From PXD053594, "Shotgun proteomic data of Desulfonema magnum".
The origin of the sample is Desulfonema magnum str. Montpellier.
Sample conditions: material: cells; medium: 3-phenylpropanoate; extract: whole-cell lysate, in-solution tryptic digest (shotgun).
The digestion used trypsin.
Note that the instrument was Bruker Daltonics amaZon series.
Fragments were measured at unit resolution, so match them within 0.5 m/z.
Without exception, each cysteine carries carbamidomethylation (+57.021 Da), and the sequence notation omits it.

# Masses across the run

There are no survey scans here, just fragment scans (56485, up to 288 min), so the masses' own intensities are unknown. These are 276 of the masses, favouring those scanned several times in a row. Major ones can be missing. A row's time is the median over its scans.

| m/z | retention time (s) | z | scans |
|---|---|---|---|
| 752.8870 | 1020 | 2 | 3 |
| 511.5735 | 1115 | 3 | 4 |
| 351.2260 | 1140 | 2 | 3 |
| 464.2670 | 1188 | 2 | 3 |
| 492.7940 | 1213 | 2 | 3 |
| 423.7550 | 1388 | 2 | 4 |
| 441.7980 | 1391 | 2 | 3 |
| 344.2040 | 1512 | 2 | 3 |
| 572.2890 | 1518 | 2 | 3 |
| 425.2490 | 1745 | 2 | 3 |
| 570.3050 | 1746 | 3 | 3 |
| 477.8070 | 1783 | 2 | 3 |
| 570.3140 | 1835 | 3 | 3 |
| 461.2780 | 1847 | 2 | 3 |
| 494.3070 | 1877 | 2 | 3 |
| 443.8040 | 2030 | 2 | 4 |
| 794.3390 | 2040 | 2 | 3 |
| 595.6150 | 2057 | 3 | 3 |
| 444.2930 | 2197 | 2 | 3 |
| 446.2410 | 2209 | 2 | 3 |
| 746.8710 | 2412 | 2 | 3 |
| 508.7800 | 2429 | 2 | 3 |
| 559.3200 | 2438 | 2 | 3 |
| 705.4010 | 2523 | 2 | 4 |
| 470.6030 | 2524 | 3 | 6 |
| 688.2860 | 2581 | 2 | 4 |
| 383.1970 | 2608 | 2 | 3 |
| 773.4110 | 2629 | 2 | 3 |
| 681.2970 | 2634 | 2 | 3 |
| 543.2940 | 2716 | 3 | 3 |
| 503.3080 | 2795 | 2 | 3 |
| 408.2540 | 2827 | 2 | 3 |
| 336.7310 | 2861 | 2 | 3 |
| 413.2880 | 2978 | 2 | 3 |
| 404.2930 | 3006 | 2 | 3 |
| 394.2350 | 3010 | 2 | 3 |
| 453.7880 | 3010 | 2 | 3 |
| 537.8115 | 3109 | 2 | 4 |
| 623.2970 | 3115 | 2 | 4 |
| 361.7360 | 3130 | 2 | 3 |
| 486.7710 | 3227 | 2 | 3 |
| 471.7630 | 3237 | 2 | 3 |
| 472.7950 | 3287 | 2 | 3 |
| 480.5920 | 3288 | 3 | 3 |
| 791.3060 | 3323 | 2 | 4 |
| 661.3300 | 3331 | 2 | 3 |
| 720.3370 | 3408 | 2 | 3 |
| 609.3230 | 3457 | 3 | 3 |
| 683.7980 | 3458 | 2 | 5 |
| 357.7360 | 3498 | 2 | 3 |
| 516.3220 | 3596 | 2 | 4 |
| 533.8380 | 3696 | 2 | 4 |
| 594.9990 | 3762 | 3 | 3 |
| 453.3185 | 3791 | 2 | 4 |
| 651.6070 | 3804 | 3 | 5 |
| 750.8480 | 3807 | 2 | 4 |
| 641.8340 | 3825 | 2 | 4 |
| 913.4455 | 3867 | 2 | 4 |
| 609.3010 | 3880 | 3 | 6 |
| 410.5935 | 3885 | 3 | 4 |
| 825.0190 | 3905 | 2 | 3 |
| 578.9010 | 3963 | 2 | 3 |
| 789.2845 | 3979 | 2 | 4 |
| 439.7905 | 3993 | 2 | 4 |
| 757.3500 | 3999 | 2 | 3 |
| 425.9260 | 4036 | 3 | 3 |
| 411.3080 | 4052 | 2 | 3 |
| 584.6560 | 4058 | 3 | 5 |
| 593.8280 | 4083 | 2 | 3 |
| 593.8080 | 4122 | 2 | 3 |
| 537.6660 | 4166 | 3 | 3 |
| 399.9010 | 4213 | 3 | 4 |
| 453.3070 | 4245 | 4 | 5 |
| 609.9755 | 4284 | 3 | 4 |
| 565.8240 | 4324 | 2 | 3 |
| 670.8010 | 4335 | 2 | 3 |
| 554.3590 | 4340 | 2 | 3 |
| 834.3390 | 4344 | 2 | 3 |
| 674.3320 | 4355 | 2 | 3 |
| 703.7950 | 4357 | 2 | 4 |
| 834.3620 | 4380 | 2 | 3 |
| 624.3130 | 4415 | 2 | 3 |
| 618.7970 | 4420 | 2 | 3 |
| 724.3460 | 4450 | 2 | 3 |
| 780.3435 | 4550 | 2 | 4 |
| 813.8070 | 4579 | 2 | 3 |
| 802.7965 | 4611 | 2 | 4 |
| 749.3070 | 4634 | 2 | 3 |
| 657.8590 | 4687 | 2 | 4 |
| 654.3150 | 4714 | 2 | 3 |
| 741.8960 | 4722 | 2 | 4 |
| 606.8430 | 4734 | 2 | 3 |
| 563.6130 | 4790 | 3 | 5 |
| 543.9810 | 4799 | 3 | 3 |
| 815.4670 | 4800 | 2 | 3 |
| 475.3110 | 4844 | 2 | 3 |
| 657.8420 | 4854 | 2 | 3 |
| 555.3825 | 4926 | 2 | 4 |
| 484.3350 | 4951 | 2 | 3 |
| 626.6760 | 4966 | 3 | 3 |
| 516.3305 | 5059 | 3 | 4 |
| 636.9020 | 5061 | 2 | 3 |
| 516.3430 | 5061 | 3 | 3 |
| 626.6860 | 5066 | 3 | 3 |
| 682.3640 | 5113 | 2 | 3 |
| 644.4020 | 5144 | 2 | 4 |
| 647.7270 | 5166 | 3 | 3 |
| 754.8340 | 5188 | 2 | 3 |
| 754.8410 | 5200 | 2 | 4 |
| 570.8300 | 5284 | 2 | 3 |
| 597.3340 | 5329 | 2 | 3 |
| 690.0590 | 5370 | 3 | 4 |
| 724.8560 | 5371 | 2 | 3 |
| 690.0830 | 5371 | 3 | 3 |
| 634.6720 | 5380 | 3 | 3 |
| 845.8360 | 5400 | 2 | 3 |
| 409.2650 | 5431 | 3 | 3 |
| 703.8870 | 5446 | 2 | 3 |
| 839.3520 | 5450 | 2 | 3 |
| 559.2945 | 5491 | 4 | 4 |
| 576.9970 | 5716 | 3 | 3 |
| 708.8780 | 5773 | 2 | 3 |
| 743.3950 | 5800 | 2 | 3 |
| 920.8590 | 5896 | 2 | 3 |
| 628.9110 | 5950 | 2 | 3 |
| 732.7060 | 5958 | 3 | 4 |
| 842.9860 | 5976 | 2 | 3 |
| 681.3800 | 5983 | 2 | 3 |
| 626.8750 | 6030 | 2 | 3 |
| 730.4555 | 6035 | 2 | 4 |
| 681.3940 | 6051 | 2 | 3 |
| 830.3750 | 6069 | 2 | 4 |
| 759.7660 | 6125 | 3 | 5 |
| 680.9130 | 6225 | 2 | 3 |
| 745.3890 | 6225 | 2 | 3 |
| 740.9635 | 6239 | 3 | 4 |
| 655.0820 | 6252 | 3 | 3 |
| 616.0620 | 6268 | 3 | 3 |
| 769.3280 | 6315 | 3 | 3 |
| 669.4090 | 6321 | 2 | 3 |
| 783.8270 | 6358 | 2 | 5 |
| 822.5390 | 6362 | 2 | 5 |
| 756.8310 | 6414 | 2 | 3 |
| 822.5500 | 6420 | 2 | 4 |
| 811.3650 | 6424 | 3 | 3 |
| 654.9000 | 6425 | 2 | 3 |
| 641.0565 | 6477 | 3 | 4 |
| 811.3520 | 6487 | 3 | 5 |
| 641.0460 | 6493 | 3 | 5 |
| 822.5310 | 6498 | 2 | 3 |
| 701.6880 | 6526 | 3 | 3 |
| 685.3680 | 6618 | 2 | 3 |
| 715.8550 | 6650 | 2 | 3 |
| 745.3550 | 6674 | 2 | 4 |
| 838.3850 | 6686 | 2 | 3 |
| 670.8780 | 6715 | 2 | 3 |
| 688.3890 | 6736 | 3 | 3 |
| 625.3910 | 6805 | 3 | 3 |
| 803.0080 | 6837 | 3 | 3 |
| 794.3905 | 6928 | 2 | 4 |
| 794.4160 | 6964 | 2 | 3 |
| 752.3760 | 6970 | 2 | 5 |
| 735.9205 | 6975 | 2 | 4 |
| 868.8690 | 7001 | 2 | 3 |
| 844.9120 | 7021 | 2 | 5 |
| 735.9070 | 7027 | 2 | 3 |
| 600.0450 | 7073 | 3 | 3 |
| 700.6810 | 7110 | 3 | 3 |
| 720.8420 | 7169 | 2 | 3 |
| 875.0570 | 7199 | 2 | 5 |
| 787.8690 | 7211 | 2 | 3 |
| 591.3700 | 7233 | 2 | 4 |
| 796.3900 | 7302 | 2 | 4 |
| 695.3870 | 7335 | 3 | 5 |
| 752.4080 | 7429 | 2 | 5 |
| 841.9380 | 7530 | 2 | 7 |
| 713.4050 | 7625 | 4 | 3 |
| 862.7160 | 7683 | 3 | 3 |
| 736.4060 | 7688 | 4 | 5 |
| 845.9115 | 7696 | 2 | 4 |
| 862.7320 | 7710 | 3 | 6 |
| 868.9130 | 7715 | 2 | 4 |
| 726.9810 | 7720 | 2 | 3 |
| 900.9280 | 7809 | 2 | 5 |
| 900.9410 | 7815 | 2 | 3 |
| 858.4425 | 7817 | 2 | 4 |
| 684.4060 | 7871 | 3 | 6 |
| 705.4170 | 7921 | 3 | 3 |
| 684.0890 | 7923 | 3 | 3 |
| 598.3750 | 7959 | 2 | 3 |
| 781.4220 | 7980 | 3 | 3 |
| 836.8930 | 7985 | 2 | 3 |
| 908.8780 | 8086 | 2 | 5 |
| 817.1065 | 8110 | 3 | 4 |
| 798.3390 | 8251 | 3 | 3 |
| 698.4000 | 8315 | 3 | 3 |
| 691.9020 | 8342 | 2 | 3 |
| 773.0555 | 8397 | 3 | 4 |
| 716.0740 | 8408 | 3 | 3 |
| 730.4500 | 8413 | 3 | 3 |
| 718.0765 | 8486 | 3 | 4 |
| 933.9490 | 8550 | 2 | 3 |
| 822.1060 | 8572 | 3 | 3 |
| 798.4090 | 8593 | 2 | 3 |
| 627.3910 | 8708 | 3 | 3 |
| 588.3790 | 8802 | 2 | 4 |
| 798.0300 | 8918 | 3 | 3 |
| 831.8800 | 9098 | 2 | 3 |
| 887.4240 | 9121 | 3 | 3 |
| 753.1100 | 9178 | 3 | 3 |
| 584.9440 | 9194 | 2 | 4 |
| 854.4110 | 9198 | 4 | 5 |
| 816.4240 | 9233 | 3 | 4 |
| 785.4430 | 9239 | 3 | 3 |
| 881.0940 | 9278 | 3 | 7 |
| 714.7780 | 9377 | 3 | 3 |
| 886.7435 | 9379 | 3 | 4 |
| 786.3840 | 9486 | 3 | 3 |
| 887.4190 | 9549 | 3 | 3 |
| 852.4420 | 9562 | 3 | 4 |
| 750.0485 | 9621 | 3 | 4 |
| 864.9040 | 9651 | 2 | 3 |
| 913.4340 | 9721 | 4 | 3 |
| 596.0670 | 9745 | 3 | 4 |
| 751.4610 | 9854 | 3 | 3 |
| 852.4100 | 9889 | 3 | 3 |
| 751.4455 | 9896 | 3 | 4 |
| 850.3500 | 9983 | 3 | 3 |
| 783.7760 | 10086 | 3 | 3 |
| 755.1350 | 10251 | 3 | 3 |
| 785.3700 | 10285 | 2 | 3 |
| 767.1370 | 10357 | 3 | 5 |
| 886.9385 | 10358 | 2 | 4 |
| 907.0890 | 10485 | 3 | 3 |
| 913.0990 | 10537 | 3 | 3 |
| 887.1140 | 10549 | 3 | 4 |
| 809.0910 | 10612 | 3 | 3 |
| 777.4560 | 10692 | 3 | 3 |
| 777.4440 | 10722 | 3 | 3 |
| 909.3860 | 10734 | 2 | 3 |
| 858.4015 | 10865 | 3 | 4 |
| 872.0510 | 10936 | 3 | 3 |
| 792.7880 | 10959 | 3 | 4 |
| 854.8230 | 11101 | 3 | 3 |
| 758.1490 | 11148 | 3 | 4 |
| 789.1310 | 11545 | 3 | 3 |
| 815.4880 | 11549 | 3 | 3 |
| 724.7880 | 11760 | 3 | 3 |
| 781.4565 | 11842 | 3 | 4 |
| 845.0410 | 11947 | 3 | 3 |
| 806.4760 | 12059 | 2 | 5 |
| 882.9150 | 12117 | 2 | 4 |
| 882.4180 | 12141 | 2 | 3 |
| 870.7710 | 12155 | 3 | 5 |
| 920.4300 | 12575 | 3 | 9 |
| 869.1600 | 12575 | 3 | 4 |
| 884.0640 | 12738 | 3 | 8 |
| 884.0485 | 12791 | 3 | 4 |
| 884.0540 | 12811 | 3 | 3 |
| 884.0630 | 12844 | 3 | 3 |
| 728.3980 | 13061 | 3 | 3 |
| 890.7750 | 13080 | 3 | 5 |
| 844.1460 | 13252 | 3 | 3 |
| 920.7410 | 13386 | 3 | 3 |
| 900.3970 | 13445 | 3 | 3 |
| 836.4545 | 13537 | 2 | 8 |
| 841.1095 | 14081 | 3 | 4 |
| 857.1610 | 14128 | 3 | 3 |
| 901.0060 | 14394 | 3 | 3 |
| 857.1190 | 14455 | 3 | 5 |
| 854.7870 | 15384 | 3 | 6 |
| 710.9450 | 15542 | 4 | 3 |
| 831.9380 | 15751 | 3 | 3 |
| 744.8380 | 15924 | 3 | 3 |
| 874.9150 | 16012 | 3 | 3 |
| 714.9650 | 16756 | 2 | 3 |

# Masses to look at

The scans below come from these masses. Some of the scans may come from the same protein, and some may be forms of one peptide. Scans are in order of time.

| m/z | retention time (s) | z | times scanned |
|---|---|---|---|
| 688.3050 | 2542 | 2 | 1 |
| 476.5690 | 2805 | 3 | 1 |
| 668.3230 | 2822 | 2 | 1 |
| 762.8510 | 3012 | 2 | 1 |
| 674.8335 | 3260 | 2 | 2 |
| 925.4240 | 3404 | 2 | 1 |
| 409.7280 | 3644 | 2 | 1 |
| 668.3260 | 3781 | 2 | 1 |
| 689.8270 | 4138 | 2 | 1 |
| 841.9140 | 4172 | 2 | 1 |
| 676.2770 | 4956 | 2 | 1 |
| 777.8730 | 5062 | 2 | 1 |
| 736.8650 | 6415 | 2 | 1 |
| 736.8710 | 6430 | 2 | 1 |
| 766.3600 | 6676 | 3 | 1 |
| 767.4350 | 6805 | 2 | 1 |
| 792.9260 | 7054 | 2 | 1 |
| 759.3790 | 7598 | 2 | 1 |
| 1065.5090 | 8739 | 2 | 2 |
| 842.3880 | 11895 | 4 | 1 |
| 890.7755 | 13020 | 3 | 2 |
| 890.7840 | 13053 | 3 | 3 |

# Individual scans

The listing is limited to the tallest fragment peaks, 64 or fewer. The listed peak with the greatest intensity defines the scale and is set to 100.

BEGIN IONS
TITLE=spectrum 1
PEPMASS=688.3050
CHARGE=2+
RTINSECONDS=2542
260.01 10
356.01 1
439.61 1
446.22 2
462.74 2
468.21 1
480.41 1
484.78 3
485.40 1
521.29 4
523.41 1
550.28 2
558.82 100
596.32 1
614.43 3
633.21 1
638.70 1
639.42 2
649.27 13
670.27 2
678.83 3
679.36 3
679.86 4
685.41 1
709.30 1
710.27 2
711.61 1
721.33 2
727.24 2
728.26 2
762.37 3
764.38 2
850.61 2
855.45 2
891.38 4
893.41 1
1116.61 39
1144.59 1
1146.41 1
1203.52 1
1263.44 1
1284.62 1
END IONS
Putative peptide: VCPQEIQCEGR
How sure: very high
Source protein: Glutamate synthase (NADPH), homotetrameric (dnm_073720, A0A975BU42)
Annotated peaks:
  260.01 b2
  521.29 y4
  558.82 y9++
  614.43 b5
  649.27 y5
  679.36 p-H2O++
  710.27 b6-NH3
  762.37 y6
  855.45 b7
  891.38 y7
  1116.61 y9

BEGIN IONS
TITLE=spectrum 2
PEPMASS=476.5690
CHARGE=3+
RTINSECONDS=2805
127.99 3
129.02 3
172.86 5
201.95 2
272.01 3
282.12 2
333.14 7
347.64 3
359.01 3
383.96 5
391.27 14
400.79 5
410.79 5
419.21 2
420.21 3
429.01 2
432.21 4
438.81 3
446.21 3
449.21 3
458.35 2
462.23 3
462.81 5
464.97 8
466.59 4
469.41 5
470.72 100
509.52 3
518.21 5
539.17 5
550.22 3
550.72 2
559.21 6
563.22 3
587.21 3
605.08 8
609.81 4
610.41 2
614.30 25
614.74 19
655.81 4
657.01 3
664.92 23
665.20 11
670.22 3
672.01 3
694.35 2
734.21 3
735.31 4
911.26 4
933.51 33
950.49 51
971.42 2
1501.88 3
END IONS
Putative peptide: VTEKFEMTEADK
How sure: very high
Source protein: sulfate adenylyltransferase (sat, A0A975BU56)
Annotated peaks:
  282.12 y5++
  333.14 y3
  347.64 y6++
  458.35 b4
  462.23 y4
  470.72 p-H2O+++
  563.22 y5
  605.08 b5 or y10-H2O++
  614.30 y10++
  655.81 y11-H2O++
  664.92 y11++
  694.35 y6
  734.21 b6

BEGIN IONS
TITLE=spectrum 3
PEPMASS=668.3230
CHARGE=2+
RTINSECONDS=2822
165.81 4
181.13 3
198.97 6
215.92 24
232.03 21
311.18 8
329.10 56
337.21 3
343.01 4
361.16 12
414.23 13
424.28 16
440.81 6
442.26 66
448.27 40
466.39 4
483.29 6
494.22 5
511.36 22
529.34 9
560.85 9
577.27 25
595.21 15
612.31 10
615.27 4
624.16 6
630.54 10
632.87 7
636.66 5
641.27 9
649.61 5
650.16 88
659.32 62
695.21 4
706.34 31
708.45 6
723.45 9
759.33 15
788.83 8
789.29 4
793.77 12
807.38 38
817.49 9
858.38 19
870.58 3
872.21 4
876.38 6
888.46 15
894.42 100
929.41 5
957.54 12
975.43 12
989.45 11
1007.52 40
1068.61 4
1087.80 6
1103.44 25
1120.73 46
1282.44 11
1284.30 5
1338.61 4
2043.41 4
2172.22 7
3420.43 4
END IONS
Putative peptide: SQLLSTEESEGR
How sure: very high
Source protein: Adenylylsulfate reductase, subunit beta (aprB, A0A975BTT8)
Annotated peaks:
  198.97 b2-NH3
  215.92 b2
  232.03 y2
  311.18 b3-H2O
  329.10 b3
  361.16 y3
  414.23 a4
  424.28 b4-H2O
  442.26 b4
  448.27 y4
  511.36 b5-H2O
  529.34 b5
  560.85 y10++
  577.27 y5
  612.31 b6-H2O
  630.54 b6
  659.32 p-H2O++
  706.34 y6
  759.33 b7
  789.29 y7-H2O
  807.38 y7
  870.58 b8-H2O
  876.38 y8-H2O
  888.46 b8
  894.42 y8
  957.54 b9-H2O
  975.43 b9
  989.45 y9-H2O
  1007.52 y9
  1103.44 y10-NH3
  1120.73 y10

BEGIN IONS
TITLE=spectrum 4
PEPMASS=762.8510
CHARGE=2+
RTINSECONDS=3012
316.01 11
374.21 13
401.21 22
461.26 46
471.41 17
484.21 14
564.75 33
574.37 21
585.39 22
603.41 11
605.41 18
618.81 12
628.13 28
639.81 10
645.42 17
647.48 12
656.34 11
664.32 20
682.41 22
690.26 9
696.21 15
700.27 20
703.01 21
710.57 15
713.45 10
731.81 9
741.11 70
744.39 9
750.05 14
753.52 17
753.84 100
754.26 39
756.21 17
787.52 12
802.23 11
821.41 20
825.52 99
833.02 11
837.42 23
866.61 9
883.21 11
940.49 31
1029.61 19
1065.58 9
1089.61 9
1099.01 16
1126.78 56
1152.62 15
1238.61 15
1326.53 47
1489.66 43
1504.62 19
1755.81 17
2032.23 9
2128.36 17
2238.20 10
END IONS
Putative peptide: TPAEWDGGHISQAR
How sure: very high
Source protein: Beta-lactamase and rhodanese-like domains-containing protein (dnm_067810, A0A975GRB0)
Annotated peaks:
  374.21 y3
  461.26 y4
  574.37 y5
  585.39 b5
  682.41 b6-H2O
  700.27 b6
  753.84 p-H2O++
  825.52 y8
  940.49 y9
  1126.78 y10
  1238.61 y11-NH3
  1326.53 y12

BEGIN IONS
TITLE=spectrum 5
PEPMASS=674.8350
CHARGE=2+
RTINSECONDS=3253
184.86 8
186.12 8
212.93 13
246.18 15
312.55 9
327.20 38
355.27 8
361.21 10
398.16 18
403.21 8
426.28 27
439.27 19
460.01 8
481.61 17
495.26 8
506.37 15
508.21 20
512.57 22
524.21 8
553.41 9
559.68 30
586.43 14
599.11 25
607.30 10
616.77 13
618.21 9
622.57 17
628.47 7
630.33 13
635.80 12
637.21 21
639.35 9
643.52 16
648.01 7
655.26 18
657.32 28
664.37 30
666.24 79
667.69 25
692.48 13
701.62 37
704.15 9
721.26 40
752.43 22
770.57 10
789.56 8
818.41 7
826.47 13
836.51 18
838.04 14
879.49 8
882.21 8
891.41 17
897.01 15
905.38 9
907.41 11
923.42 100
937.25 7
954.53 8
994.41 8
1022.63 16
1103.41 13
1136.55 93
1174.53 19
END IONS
Putative peptide: IVNVSDNTEMAR
How sure: very high
Source protein: Stress response protein TerD family protein (dnm_090460, A0A975GU95)
Annotated peaks:
  246.18 y2
  327.20 b3
  361.21 y6++
  426.28 b4
  495.26 b5-H2O
  506.37 y4
  607.30 y5
  618.21 y11++
  628.47 b6
  666.24 p-H2O++
  721.26 y6
  818.41 y7-H2O
  826.47 b8-NH3
  836.51 y7
  905.38 y8-H2O
  923.42 y8
  954.53 b9-H2O
  1103.41 b10
  1136.55 y10
  1174.53 b11

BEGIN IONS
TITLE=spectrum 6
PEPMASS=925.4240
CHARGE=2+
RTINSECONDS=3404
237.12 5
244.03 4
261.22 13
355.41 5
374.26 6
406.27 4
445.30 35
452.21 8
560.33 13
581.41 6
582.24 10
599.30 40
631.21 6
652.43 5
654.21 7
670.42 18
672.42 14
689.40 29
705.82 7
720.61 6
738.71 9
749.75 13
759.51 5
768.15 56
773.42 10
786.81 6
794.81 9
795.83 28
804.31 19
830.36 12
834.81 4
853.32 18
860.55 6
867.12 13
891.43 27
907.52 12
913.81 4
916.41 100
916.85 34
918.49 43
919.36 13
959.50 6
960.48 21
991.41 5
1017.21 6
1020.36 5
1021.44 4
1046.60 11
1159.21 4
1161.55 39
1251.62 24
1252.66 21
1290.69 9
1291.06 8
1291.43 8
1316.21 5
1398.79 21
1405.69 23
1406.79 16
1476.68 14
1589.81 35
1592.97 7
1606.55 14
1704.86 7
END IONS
Putative peptide: SGVAHFACESDEDAINK
How sure: very high
Source protein: Propionyl-CoA carboxylase beta chain (pccB, A0A975BR10)
Annotated peaks:
  261.22 y2
  374.26 y3
  445.30 y4
  452.21 b5
  560.33 y5
  581.41 b6-H2O
  599.30 b6
  652.43 b7-H2O
  670.42 b7
  672.42 y6-NH3
  689.40 y6
  759.51 y13-H2O++
  768.15 y13++
  804.31 y7 or y14++
  830.36 b8
  853.32 y15++
  891.43 y8
  916.41 p-H2O++
  959.50 b9
  1046.60 b10
  1161.55 b11
  1251.62 y11
  1252.66 y11 isotope
  1290.69 b12
  1398.79 y12
  1405.69 b13
  1406.79 b13 isotope
  1476.68 b14
  1589.81 b15

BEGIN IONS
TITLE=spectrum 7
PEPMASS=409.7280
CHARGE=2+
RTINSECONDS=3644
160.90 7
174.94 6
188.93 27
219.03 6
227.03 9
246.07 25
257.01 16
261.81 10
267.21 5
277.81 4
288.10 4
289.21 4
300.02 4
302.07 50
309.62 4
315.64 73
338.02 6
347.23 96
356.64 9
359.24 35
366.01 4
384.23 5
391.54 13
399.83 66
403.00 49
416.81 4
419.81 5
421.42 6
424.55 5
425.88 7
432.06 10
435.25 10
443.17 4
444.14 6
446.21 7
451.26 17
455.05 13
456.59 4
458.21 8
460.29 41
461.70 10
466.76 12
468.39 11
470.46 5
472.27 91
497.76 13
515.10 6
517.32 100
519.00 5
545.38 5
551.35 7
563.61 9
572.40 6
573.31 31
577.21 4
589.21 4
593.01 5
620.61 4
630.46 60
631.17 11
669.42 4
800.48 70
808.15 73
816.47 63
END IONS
Putative peptide: GMLGITAR
How sure: very high
Source protein: Phenylacetate-coenzyme A ligase (dnm_055680, A0A975BPV6)
Annotated peaks:
  188.93 b2
  246.07 y2
  302.07 b3
  315.64 y6++
  347.23 y3
  359.24 b4
  460.29 y4
  472.27 b5
  517.32 y5
  573.31 b6
  630.46 y6

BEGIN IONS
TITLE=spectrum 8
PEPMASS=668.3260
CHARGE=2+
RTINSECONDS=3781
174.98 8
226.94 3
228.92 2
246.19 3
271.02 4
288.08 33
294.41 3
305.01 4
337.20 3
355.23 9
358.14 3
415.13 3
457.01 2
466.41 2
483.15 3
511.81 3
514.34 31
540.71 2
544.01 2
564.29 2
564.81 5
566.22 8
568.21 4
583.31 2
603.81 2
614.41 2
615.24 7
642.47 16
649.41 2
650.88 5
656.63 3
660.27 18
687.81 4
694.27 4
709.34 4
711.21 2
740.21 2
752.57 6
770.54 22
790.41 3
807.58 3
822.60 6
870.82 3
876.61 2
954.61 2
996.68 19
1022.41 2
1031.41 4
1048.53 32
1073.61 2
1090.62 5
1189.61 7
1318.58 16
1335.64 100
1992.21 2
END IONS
Putative peptide: (pyro)-QPMPEQKPEIR
How sure: high
Source protein: Glutamate synthase (NADPH), homotetrameric (dnm_073720, A0A975BU42)
Annotated peaks:
  174.98 y1
  288.08 y2
  514.34 y4
  564.29 y9++
  566.22 b5
  642.47 y5
  660.27 p-NH3++
  694.27 b6
  752.57 y6-H2O
  770.54 y6
  822.60 b7
  996.68 y8
  1031.41 b9-NH3
  1048.53 b9

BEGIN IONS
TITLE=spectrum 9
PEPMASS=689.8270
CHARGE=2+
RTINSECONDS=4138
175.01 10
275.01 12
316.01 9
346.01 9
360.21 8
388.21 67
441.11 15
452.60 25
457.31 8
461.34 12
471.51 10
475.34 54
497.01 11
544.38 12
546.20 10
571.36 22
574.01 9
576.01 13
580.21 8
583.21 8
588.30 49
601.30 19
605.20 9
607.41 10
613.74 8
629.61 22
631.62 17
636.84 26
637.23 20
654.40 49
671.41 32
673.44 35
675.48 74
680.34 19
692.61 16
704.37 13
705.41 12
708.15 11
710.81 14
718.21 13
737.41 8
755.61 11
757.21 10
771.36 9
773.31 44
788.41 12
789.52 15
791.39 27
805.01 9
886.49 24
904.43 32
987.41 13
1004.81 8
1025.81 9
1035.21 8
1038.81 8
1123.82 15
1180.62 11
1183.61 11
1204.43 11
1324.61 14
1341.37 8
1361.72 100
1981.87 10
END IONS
Putative peptide: ASDTSEISLSNVR
How sure: very high
Source protein: Cyclohexane-1-carbonyl-CoA dehydrogenase (dnm_061160, A0A975BS44)
Annotated peaks:
  175.01 y1
  388.21 y3
  457.31 y4-H2O
  475.34 y4
  544.38 y10-H2O++
  571.36 y5-NH3
  588.30 y5
  654.40 y12++
  675.48 y6
  704.37 b7
  773.31 b8-H2O
  788.41 y7
  791.39 b8
  886.49 b9-H2O
  904.43 b9

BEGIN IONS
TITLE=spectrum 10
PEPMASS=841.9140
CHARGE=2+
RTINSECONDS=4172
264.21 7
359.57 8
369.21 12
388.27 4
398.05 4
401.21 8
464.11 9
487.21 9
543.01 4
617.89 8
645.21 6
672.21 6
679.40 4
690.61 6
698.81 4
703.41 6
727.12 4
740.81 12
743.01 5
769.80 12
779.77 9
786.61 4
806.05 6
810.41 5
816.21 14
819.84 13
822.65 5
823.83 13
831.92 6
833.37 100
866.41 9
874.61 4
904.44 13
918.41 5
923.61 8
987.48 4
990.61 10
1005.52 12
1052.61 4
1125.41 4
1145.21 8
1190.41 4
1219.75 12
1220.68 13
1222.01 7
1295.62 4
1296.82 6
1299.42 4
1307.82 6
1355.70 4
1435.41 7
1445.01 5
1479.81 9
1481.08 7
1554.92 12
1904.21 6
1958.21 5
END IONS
Putative peptide: KGYDTLTATSGAEALGK
How sure: very high
Source protein: Two component system response regulator (dnm_056160, A0A975BR56)
Annotated peaks:
  388.27 y4
  464.11 b4
  645.21 y7
  904.44 y10
  923.61 a9
  987.48 y11-H2O
  1005.52 y11
  1219.75 y13
  1295.62 b13
  1479.81 b15
  1554.92 y16

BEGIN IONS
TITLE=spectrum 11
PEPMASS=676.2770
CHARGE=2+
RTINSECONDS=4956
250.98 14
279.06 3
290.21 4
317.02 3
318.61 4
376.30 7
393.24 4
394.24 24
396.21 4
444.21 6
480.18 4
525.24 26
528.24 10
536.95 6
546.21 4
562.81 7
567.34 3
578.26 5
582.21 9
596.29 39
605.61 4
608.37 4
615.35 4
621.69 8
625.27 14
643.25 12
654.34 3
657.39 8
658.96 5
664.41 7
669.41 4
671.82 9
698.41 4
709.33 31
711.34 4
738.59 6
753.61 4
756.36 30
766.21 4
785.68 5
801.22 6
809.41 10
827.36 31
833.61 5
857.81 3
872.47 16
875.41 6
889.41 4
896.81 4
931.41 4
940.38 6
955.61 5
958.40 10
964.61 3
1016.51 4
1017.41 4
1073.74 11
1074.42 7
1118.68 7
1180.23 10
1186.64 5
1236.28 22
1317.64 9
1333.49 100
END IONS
Putative peptide: DYGGSYLAMCSK
How sure: very high
Source protein: Propionyl-CoA carboxylase beta chain (pccB, A0A975BR10)
Annotated peaks:
  250.98 a2
  279.06 b2
  393.24 b4
  394.24 y3
  480.18 b5
  525.24 y4
  528.24 y10-H2O++
  578.26 y5-H2O
  596.29 y5
  615.35 a6
  625.27 b6-H2O
  643.25 b6
  709.33 y6
  756.36 b7
  809.41 b8-H2O
  827.36 b8
  872.47 y7
  940.38 b9-H2O
  958.40 b9
  1016.51 y9

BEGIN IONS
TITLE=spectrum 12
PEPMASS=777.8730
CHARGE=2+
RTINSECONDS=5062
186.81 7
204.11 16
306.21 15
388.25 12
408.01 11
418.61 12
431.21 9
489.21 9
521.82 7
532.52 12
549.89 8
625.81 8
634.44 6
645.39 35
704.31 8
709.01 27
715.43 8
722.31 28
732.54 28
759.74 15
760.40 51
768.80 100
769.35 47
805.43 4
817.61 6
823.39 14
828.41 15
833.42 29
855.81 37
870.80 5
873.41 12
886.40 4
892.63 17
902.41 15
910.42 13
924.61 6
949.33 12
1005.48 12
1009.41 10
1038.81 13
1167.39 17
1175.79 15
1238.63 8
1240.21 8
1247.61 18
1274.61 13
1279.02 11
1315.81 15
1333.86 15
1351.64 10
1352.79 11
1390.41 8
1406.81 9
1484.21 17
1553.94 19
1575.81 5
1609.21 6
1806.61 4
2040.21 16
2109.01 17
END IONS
Compared with scan 10, the neutral mass is about 128.08 Da lighter. The peaks in common include that scan's y4, y7 and y11. Moved by the same mass: that scan's b13 to 1167.39 (b12 here), b15 to 1351.64 (b14 here).
Putative peptide: GYDTLTATSGAEALGK
How sure: very high
Source protein: Two component system response regulator (dnm_056160, A0A975BR56)
Annotated peaks:
  204.11 y2
  388.25 y4
  645.39 y7
  704.31 b7-H2O
  715.43 y8-NH3
  722.31 b7
  732.54 y8
  768.80 p-H2O++
  805.43 b8-H2O
  823.39 b8
  833.42 y9
  886.40 y10-H2O
  910.42 b9
  949.33 b10-H2O
  1005.48 y11
  1167.39 b12
  1238.63 b13
  1351.64 b14

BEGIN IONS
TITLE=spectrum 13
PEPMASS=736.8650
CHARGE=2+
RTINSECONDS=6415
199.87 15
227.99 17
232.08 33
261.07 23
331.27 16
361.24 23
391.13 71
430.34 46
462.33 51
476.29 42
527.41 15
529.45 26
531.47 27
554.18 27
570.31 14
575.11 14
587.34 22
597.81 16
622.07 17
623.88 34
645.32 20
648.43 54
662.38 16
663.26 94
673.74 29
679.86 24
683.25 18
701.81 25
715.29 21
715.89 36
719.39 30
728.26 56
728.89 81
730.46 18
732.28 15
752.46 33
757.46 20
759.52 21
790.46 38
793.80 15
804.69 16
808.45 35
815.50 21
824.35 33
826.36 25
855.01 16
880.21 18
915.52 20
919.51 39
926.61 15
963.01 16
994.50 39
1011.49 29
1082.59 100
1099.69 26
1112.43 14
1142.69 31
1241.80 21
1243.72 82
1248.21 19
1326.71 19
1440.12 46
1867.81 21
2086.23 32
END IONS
Putative peptide: NLYYEAAWTVDK
How sure: very high
Source protein: Cyclohexane-1-carbonyl-CoA dehydrogenase (dnm_061160, A0A975BS44)
Annotated peaks:
  361.24 y3
  391.13 b3
  462.33 y4
  554.18 b4
  648.43 y5
  679.86 y11++
  683.25 b5
  719.39 y6
  728.26 p-H2O++
  790.46 y7
  808.45 b7-NH3
  919.51 y8
  994.50 b8-NH3
  1011.49 b8
  1082.59 y9
  1112.43 b9
  1326.71 b11

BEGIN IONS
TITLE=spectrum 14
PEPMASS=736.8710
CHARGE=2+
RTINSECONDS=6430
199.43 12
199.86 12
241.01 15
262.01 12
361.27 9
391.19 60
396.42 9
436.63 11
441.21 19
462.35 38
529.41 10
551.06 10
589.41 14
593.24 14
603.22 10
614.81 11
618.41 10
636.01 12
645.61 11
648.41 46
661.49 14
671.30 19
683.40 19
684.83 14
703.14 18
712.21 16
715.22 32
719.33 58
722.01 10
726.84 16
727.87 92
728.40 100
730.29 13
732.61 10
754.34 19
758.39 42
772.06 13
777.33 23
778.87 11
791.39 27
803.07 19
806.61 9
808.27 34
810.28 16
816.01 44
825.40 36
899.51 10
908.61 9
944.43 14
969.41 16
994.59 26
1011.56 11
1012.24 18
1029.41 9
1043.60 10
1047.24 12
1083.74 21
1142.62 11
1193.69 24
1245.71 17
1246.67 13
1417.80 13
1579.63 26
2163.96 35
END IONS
Same precursor as scan 13 and at about the same time. Recurring here: that scan's b3, b5, b8, y3, y4, y5 and y6.
Putative peptide: NLYYEAAWTVDK
How sure: very high
Source protein: Cyclohexane-1-carbonyl-CoA dehydrogenase (dnm_061160, A0A975BS44)
Annotated peaks:
  262.01 y2
  361.27 y3
  391.19 b3
  462.35 y4
  648.41 y5
  683.40 b5
  719.33 y6
  727.87 p-H2O++
  754.34 b6
  825.40 b7
  994.59 b8-NH3
  1011.56 b8
  1193.69 b10-H2O
  1245.71 y10
  1246.67 y10 isotope

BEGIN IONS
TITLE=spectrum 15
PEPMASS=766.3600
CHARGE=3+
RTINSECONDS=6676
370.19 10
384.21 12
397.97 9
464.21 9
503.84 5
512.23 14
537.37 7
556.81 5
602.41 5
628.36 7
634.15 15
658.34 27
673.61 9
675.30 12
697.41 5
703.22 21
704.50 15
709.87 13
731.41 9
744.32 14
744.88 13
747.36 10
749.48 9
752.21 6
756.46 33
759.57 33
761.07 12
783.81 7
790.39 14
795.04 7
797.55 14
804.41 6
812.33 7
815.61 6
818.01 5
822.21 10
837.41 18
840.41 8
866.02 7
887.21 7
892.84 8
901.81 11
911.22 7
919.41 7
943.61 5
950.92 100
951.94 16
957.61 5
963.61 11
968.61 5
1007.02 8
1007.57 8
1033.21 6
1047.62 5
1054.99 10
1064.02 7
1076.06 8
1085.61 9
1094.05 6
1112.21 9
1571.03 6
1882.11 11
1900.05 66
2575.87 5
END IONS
Putative peptide: LGNLPESVEVFPAHGEGSLCGK
How sure: high
Source protein: Beta-lactamase and rhodanese-like domains-containing protein (dnm_067810, A0A975GRB0)
Annotated peaks:
  370.19 a4
  556.81 y11++
  634.15 y18+++
  709.87 y20+++
  744.32 y14++
  790.39 y8-NH3
  837.41 y16++
  892.84 y17-H2O++
  901.81 y17++ or b18-H2O++
  911.22 b18++
  950.92 y18++
  1007.02 y19++
  1047.62 b20++
  1054.99 y20-H2O++
  1064.02 y20++
  1076.06 b21++
  1900.05 y18

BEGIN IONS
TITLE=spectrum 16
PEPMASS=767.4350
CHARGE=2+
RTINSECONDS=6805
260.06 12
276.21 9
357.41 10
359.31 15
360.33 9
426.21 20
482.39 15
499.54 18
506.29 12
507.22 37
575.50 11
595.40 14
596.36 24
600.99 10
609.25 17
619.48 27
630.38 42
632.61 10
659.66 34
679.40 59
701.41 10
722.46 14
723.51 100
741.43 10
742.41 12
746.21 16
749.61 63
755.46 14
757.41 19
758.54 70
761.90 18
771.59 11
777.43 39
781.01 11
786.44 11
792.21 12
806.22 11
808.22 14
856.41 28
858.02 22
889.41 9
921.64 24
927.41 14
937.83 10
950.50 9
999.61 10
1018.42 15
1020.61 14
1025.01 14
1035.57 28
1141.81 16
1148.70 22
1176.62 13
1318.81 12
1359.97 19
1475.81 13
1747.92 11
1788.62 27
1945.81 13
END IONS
Putative peptide: TGGGILNYQGTLALR
How sure: very high
Source protein: Probable pectate lyase C (dnm_012300, A0A975BHP0)
Annotated peaks:
  359.31 y3
  499.54 b6
  595.40 b7-H2O
  596.36 b7-NH3
  630.38 y6
  659.66 y12++
  679.40 y13-H2O++
  741.43 y7-NH3
  921.64 y8
  1035.57 y9
  1148.70 y10
  1318.81 y12
  1359.97 b14

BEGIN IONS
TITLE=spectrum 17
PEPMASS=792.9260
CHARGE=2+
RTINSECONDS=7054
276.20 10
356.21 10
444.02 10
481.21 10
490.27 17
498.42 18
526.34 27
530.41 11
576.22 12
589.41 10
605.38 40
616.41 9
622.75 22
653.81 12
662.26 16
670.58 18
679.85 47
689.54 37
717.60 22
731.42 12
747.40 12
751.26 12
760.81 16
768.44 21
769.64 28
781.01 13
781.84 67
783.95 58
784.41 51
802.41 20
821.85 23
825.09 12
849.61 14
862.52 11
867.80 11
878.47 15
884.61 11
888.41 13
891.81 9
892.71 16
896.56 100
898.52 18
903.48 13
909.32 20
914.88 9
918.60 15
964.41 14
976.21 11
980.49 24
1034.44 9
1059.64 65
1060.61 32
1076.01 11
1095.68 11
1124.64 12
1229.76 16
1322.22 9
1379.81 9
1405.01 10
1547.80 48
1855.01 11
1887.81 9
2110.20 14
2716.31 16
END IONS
Putative peptide: LIEGLYQYDTLTR
How sure: very high
Source protein: AAA ATPase-like domain-containing protein (dnm_065390, A0A975GRY7)
Annotated peaks:
  276.20 y2
  356.21 b3
  490.27 y4
  498.42 a5
  526.34 b5
  530.41 y8++
  605.38 y5
  679.85 y11++
  689.54 b6
  751.26 y6-NH3
  768.44 y6
  783.95 p-H2O++
  878.47 y7-H2O
  896.56 y7
  980.49 b8
  1059.64 y8
  1060.61 y8 isotope
  1095.68 b9
  1229.76 y10

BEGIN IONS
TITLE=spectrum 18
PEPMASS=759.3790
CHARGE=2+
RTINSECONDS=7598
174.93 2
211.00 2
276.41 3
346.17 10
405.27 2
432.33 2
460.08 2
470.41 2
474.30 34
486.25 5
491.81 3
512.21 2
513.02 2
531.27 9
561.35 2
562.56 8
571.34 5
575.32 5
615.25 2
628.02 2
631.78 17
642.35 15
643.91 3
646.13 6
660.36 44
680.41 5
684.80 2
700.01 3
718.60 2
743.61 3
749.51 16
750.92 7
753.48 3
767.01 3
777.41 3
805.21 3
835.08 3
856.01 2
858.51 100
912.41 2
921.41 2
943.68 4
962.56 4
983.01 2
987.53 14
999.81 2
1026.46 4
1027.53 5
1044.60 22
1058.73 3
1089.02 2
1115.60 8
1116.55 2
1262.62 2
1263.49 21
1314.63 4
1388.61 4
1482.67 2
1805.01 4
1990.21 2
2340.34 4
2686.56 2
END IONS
Putative peptide: VGVFGAEPWTPAMR
How sure: very high
Source protein: Phenylacetate-coenzyme A ligase (dnm_055680, A0A975BPV6)
Annotated peaks:
  432.33 a5
  474.30 y4
  531.27 b6
  575.32 y5
  631.78 y11++
  642.35 b7-H2O
  660.36 b7
  858.51 y7
  943.68 b9
  987.53 y8
  1026.46 b10-H2O
  1027.53 b10-NH3
  1044.60 b10
  1058.73 y9
  1115.60 y10
  1116.55 y10 isotope
  1262.62 y11

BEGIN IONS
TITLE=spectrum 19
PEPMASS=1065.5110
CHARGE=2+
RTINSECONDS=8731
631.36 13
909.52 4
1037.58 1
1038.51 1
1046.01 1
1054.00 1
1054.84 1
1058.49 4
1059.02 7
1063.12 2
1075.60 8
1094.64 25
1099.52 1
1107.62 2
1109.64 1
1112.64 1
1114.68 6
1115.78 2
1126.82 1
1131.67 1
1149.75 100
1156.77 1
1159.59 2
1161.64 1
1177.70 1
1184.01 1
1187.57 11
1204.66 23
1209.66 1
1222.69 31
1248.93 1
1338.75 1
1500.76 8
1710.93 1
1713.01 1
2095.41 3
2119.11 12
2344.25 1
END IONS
Putative peptide: NYFVEDNVLQGGYPLDMR
How sure: high
Source protein: sulfate adenylyltransferase (sat, A0A975BU56)
Annotated peaks:
  631.36 y5
  1094.64 b9
  1131.67 y10-H2O
  1149.75 y10
  1204.66 b10-H2O
  1222.69 b10

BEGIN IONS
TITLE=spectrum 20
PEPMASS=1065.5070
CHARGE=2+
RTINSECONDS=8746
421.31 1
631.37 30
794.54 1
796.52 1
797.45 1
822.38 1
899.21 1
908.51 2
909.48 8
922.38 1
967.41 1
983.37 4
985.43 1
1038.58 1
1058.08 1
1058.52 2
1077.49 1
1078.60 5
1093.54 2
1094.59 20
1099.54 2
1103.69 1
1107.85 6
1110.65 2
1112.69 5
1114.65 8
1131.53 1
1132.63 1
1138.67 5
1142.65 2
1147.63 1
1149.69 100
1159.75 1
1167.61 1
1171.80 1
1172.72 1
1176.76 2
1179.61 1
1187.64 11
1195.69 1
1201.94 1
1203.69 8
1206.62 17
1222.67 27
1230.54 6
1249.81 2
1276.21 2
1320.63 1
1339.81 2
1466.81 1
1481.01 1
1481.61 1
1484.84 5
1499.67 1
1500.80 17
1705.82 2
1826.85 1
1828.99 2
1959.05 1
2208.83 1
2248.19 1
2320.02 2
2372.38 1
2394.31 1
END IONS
The same precursor as scan 19 and at about the same time. Recurring here: scan 19's b9, b10, y5 and y10.
Putative peptide: NYFVEDNVLQGGYPLDMR
How sure: high
Source protein: sulfate adenylyltransferase (sat, A0A975BU56)
Annotated peaks:
  631.37 y5
  908.51 y8
  1094.59 b9
  1149.69 y10
  1222.67 b10

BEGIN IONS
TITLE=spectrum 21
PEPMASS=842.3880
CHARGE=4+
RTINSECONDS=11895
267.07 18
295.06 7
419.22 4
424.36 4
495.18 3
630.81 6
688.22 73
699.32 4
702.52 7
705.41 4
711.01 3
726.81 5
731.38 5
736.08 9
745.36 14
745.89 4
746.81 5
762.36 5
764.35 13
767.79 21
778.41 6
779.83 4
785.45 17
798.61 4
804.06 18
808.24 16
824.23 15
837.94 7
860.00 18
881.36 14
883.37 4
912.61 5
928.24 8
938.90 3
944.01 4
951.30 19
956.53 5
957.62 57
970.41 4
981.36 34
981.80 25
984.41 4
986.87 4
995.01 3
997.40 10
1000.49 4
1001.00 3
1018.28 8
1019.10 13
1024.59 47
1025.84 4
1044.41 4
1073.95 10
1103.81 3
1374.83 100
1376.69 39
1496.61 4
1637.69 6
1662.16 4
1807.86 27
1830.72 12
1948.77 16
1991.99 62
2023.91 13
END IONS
Putative peptide: FFEACELDFTHHLIDDFRDPAYYTWR with an M+2 precursor
How sure: very high
Source protein: Sulfite reductase, dissimilatory-type, subunit beta (dsrB, A0A975GSN7)
Annotated peaks:
  267.07 a2
  295.06 b2
  424.36 b3
  495.18 b4
  688.22 y10++
  699.32 b11++
  702.52 y16+++
  736.08 y17+++
  745.36 y11++
  767.79 b12++
  785.45 y18+++
  804.06 b19+++
  824.23 b13++
  881.36 b14++
  956.53 y7
  957.62 y22+++
  981.36 y23+++
  986.87 b16-H2O++
  1024.59 y24+++
  1103.81 y17++
  1374.83 y10
  1830.72 y14

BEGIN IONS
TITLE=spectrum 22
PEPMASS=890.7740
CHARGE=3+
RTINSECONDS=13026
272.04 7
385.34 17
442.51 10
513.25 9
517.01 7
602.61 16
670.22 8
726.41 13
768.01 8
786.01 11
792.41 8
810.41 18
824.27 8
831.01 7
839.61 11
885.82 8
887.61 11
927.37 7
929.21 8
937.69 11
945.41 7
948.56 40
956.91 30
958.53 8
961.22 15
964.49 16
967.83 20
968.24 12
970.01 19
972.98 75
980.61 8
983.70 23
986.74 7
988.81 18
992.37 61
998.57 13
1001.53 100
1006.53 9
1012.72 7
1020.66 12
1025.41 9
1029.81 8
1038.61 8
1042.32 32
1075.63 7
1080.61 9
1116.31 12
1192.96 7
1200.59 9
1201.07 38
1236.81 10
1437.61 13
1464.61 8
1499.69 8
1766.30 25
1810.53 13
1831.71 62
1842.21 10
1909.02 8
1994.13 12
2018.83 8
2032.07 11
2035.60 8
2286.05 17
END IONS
Putative peptide: TVSLDELFEEGYDAVYLGVGAGLPR
How sure: high
Source protein: Glutamate synthase (NADPH), homotetrameric (dnm_073720, A0A975BU42)
Annotated peaks:
  272.04 y2
  385.34 y3
  442.51 y4
  513.25 y5
  726.41 y8
  810.41 y16-NH3++ or y16-H2O++
  839.61 y9
  956.91 y18++
  972.98 b17++
  992.37 b18-H2O++
  1001.53 b18++
  1006.53 a9
  1042.32 b19-H2O++
  1831.71 b16
  2286.05 b22

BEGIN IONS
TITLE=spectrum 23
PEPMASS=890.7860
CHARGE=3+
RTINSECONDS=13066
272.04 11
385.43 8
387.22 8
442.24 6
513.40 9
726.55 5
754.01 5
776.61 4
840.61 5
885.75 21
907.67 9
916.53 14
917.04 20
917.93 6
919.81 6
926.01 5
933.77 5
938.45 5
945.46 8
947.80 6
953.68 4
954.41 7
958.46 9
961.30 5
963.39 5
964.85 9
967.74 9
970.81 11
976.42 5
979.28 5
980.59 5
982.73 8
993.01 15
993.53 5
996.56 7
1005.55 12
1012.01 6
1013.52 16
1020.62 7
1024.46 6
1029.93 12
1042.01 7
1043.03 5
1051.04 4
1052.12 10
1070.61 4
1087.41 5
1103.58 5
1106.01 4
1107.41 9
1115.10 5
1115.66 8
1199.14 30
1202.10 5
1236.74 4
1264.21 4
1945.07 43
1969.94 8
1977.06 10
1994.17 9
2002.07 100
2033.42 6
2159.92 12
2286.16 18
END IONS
The same precursor as scan 22. The peaks in common include that scan's b22, y2, y3, y4, y5 and y8.
Putative peptide: TVSLDELFEEGYDAVYLGVGAGLPR
How sure: high
Source protein: Glutamate synthase (NADPH), homotetrameric (dnm_073720, A0A975BU42)
Annotated peaks:
  272.04 y2
  385.43 y3
  442.24 y4
  513.40 y5
  726.55 y8
  776.61 b14-H2O++
  907.67 b16-H2O++
  916.53 b16++
  1013.52 y19++
  1042.01 b19-H2O++
  1051.04 b19++
  1070.61 b20-H2O++
  1106.01 b21-H2O++
  1115.10 b21++
  1945.07 b17
  2002.07 b18
  2286.16 b22

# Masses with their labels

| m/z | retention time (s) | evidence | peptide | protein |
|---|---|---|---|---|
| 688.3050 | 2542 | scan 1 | VCPQEIQCEGR | Glutamate synthase (NADPH), homotetrameric (A0A975BU42) |
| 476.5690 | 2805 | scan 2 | VTEKFEMTEADK | sat |
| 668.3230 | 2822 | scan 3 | SQLLSTEESEGR | aprB |
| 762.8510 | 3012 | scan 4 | TPAEWDGGHISQAR | Beta-lactamase and rhodanese-like domains-containing protein (A0A975GRB0) |
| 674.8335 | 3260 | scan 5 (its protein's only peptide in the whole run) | IVNVSDNTEMAR | Stress response protein TerD family protein (A0A975GU95) (rests on one peptide) |
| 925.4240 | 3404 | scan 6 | SGVAHFACESDEDAINK | pccB |
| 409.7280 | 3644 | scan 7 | GMLGITAR | Phenylacetate-coenzyme A ligase (A0A975BPV6) |
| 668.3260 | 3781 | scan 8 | (pyro)-QPMPEQKPEIR | Glutamate synthase (NADPH), homotetrameric (A0A975BU42) |
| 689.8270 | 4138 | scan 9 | ASDTSEISLSNVR | Cyclohexane-1-carbonyl-CoA dehydrogenase (A0A975BS44) |
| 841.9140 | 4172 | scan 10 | KGYDTLTATSGAEALGK | Two component system response regulator (A0A975BR56) |
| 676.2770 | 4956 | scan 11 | DYGGSYLAMCSK | pccB |
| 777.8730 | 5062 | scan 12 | GYDTLTATSGAEALGK | Two component system response regulator (A0A975BR56) |
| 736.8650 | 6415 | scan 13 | NLYYEAAWTVDK | Cyclohexane-1-carbonyl-CoA dehydrogenase (A0A975BS44) |
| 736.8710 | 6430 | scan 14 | NLYYEAAWTVDK | Cyclohexane-1-carbonyl-CoA dehydrogenase (A0A975BS44) |
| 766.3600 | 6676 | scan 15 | LGNLPESVEVFPAHGEGSLCGK | Beta-lactamase and rhodanese-like domains-containing protein (A0A975GRB0) |
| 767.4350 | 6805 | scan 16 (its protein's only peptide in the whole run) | TGGGILNYQGTLALR | Probable pectate lyase C (A0A975BHP0) (rests on one peptide) |
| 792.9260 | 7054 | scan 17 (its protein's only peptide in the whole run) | LIEGLYQYDTLTR | AAA ATPase-like domain-containing protein (A0A975GRY7) (rests on one peptide) |
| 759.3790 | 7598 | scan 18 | VGVFGAEPWTPAMR | Phenylacetate-coenzyme A ligase (A0A975BPV6) |
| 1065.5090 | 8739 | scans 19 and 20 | NYFVEDNVLQGGYPLDMR | sat |
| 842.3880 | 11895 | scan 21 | FFEACELDFTHHLIDDFRDPAYYTWR with an M+2 precursor | dsrB |
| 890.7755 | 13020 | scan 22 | TVSLDELFEEGYDAVYLGVGAGLPR | Glutamate synthase (NADPH), homotetrameric (A0A975BU42) |
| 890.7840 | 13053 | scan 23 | TVSLDELFEEGYDAVYLGVGAGLPR | Glutamate synthase (NADPH), homotetrameric (A0A975BU42) |

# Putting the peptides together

- Scans 1, 8, 22 and 23: 3 peptides of Glutamate synthase (NADPH), homotetrameric (dnm_073720, A0A975BU42). These scans cover residues 14-24, 97-107 and 222-246 of its 470 residues.
- Scans 2, 19 and 20: 2 peptides of sulfate adenylyltransferase (sat, A0A975BU56). These scans cover residues 119-130 and 265-282 of its 424 residues.
- Scans 4 and 15: 2 peptides of Beta-lactamase and rhodanese-like domains-containing protein (dnm_067810, A0A975GRB0). These scans cover residues 169-190 and 380-393 of its 456 residues.
- Scans 6 and 11: 2 peptides of Propionyl-CoA carboxylase beta chain (pccB, A0A975BR10). These scans cover residues 225-241 and 405-416 of its 518 residues.
- Scans 7 and 18: 2 peptides of Phenylacetate-coenzyme A ligase (dnm_055680, A0A975BPV6). These scans cover residues 206-219 and 400-407 of its 433 residues.
- Scans 9, 13 and 14: 2 peptides of Cyclohexane-1-carbonyl-CoA dehydrogenase (dnm_061160, A0A975BS44). These scans cover residues 207-219 and 298-309 of its 381 residues.
- Scans 10 and 12: 2 peptides of Two component system response regulator (dnm_056160, A0A975BR56). These scans cover residues 26-42 of its 149 residues.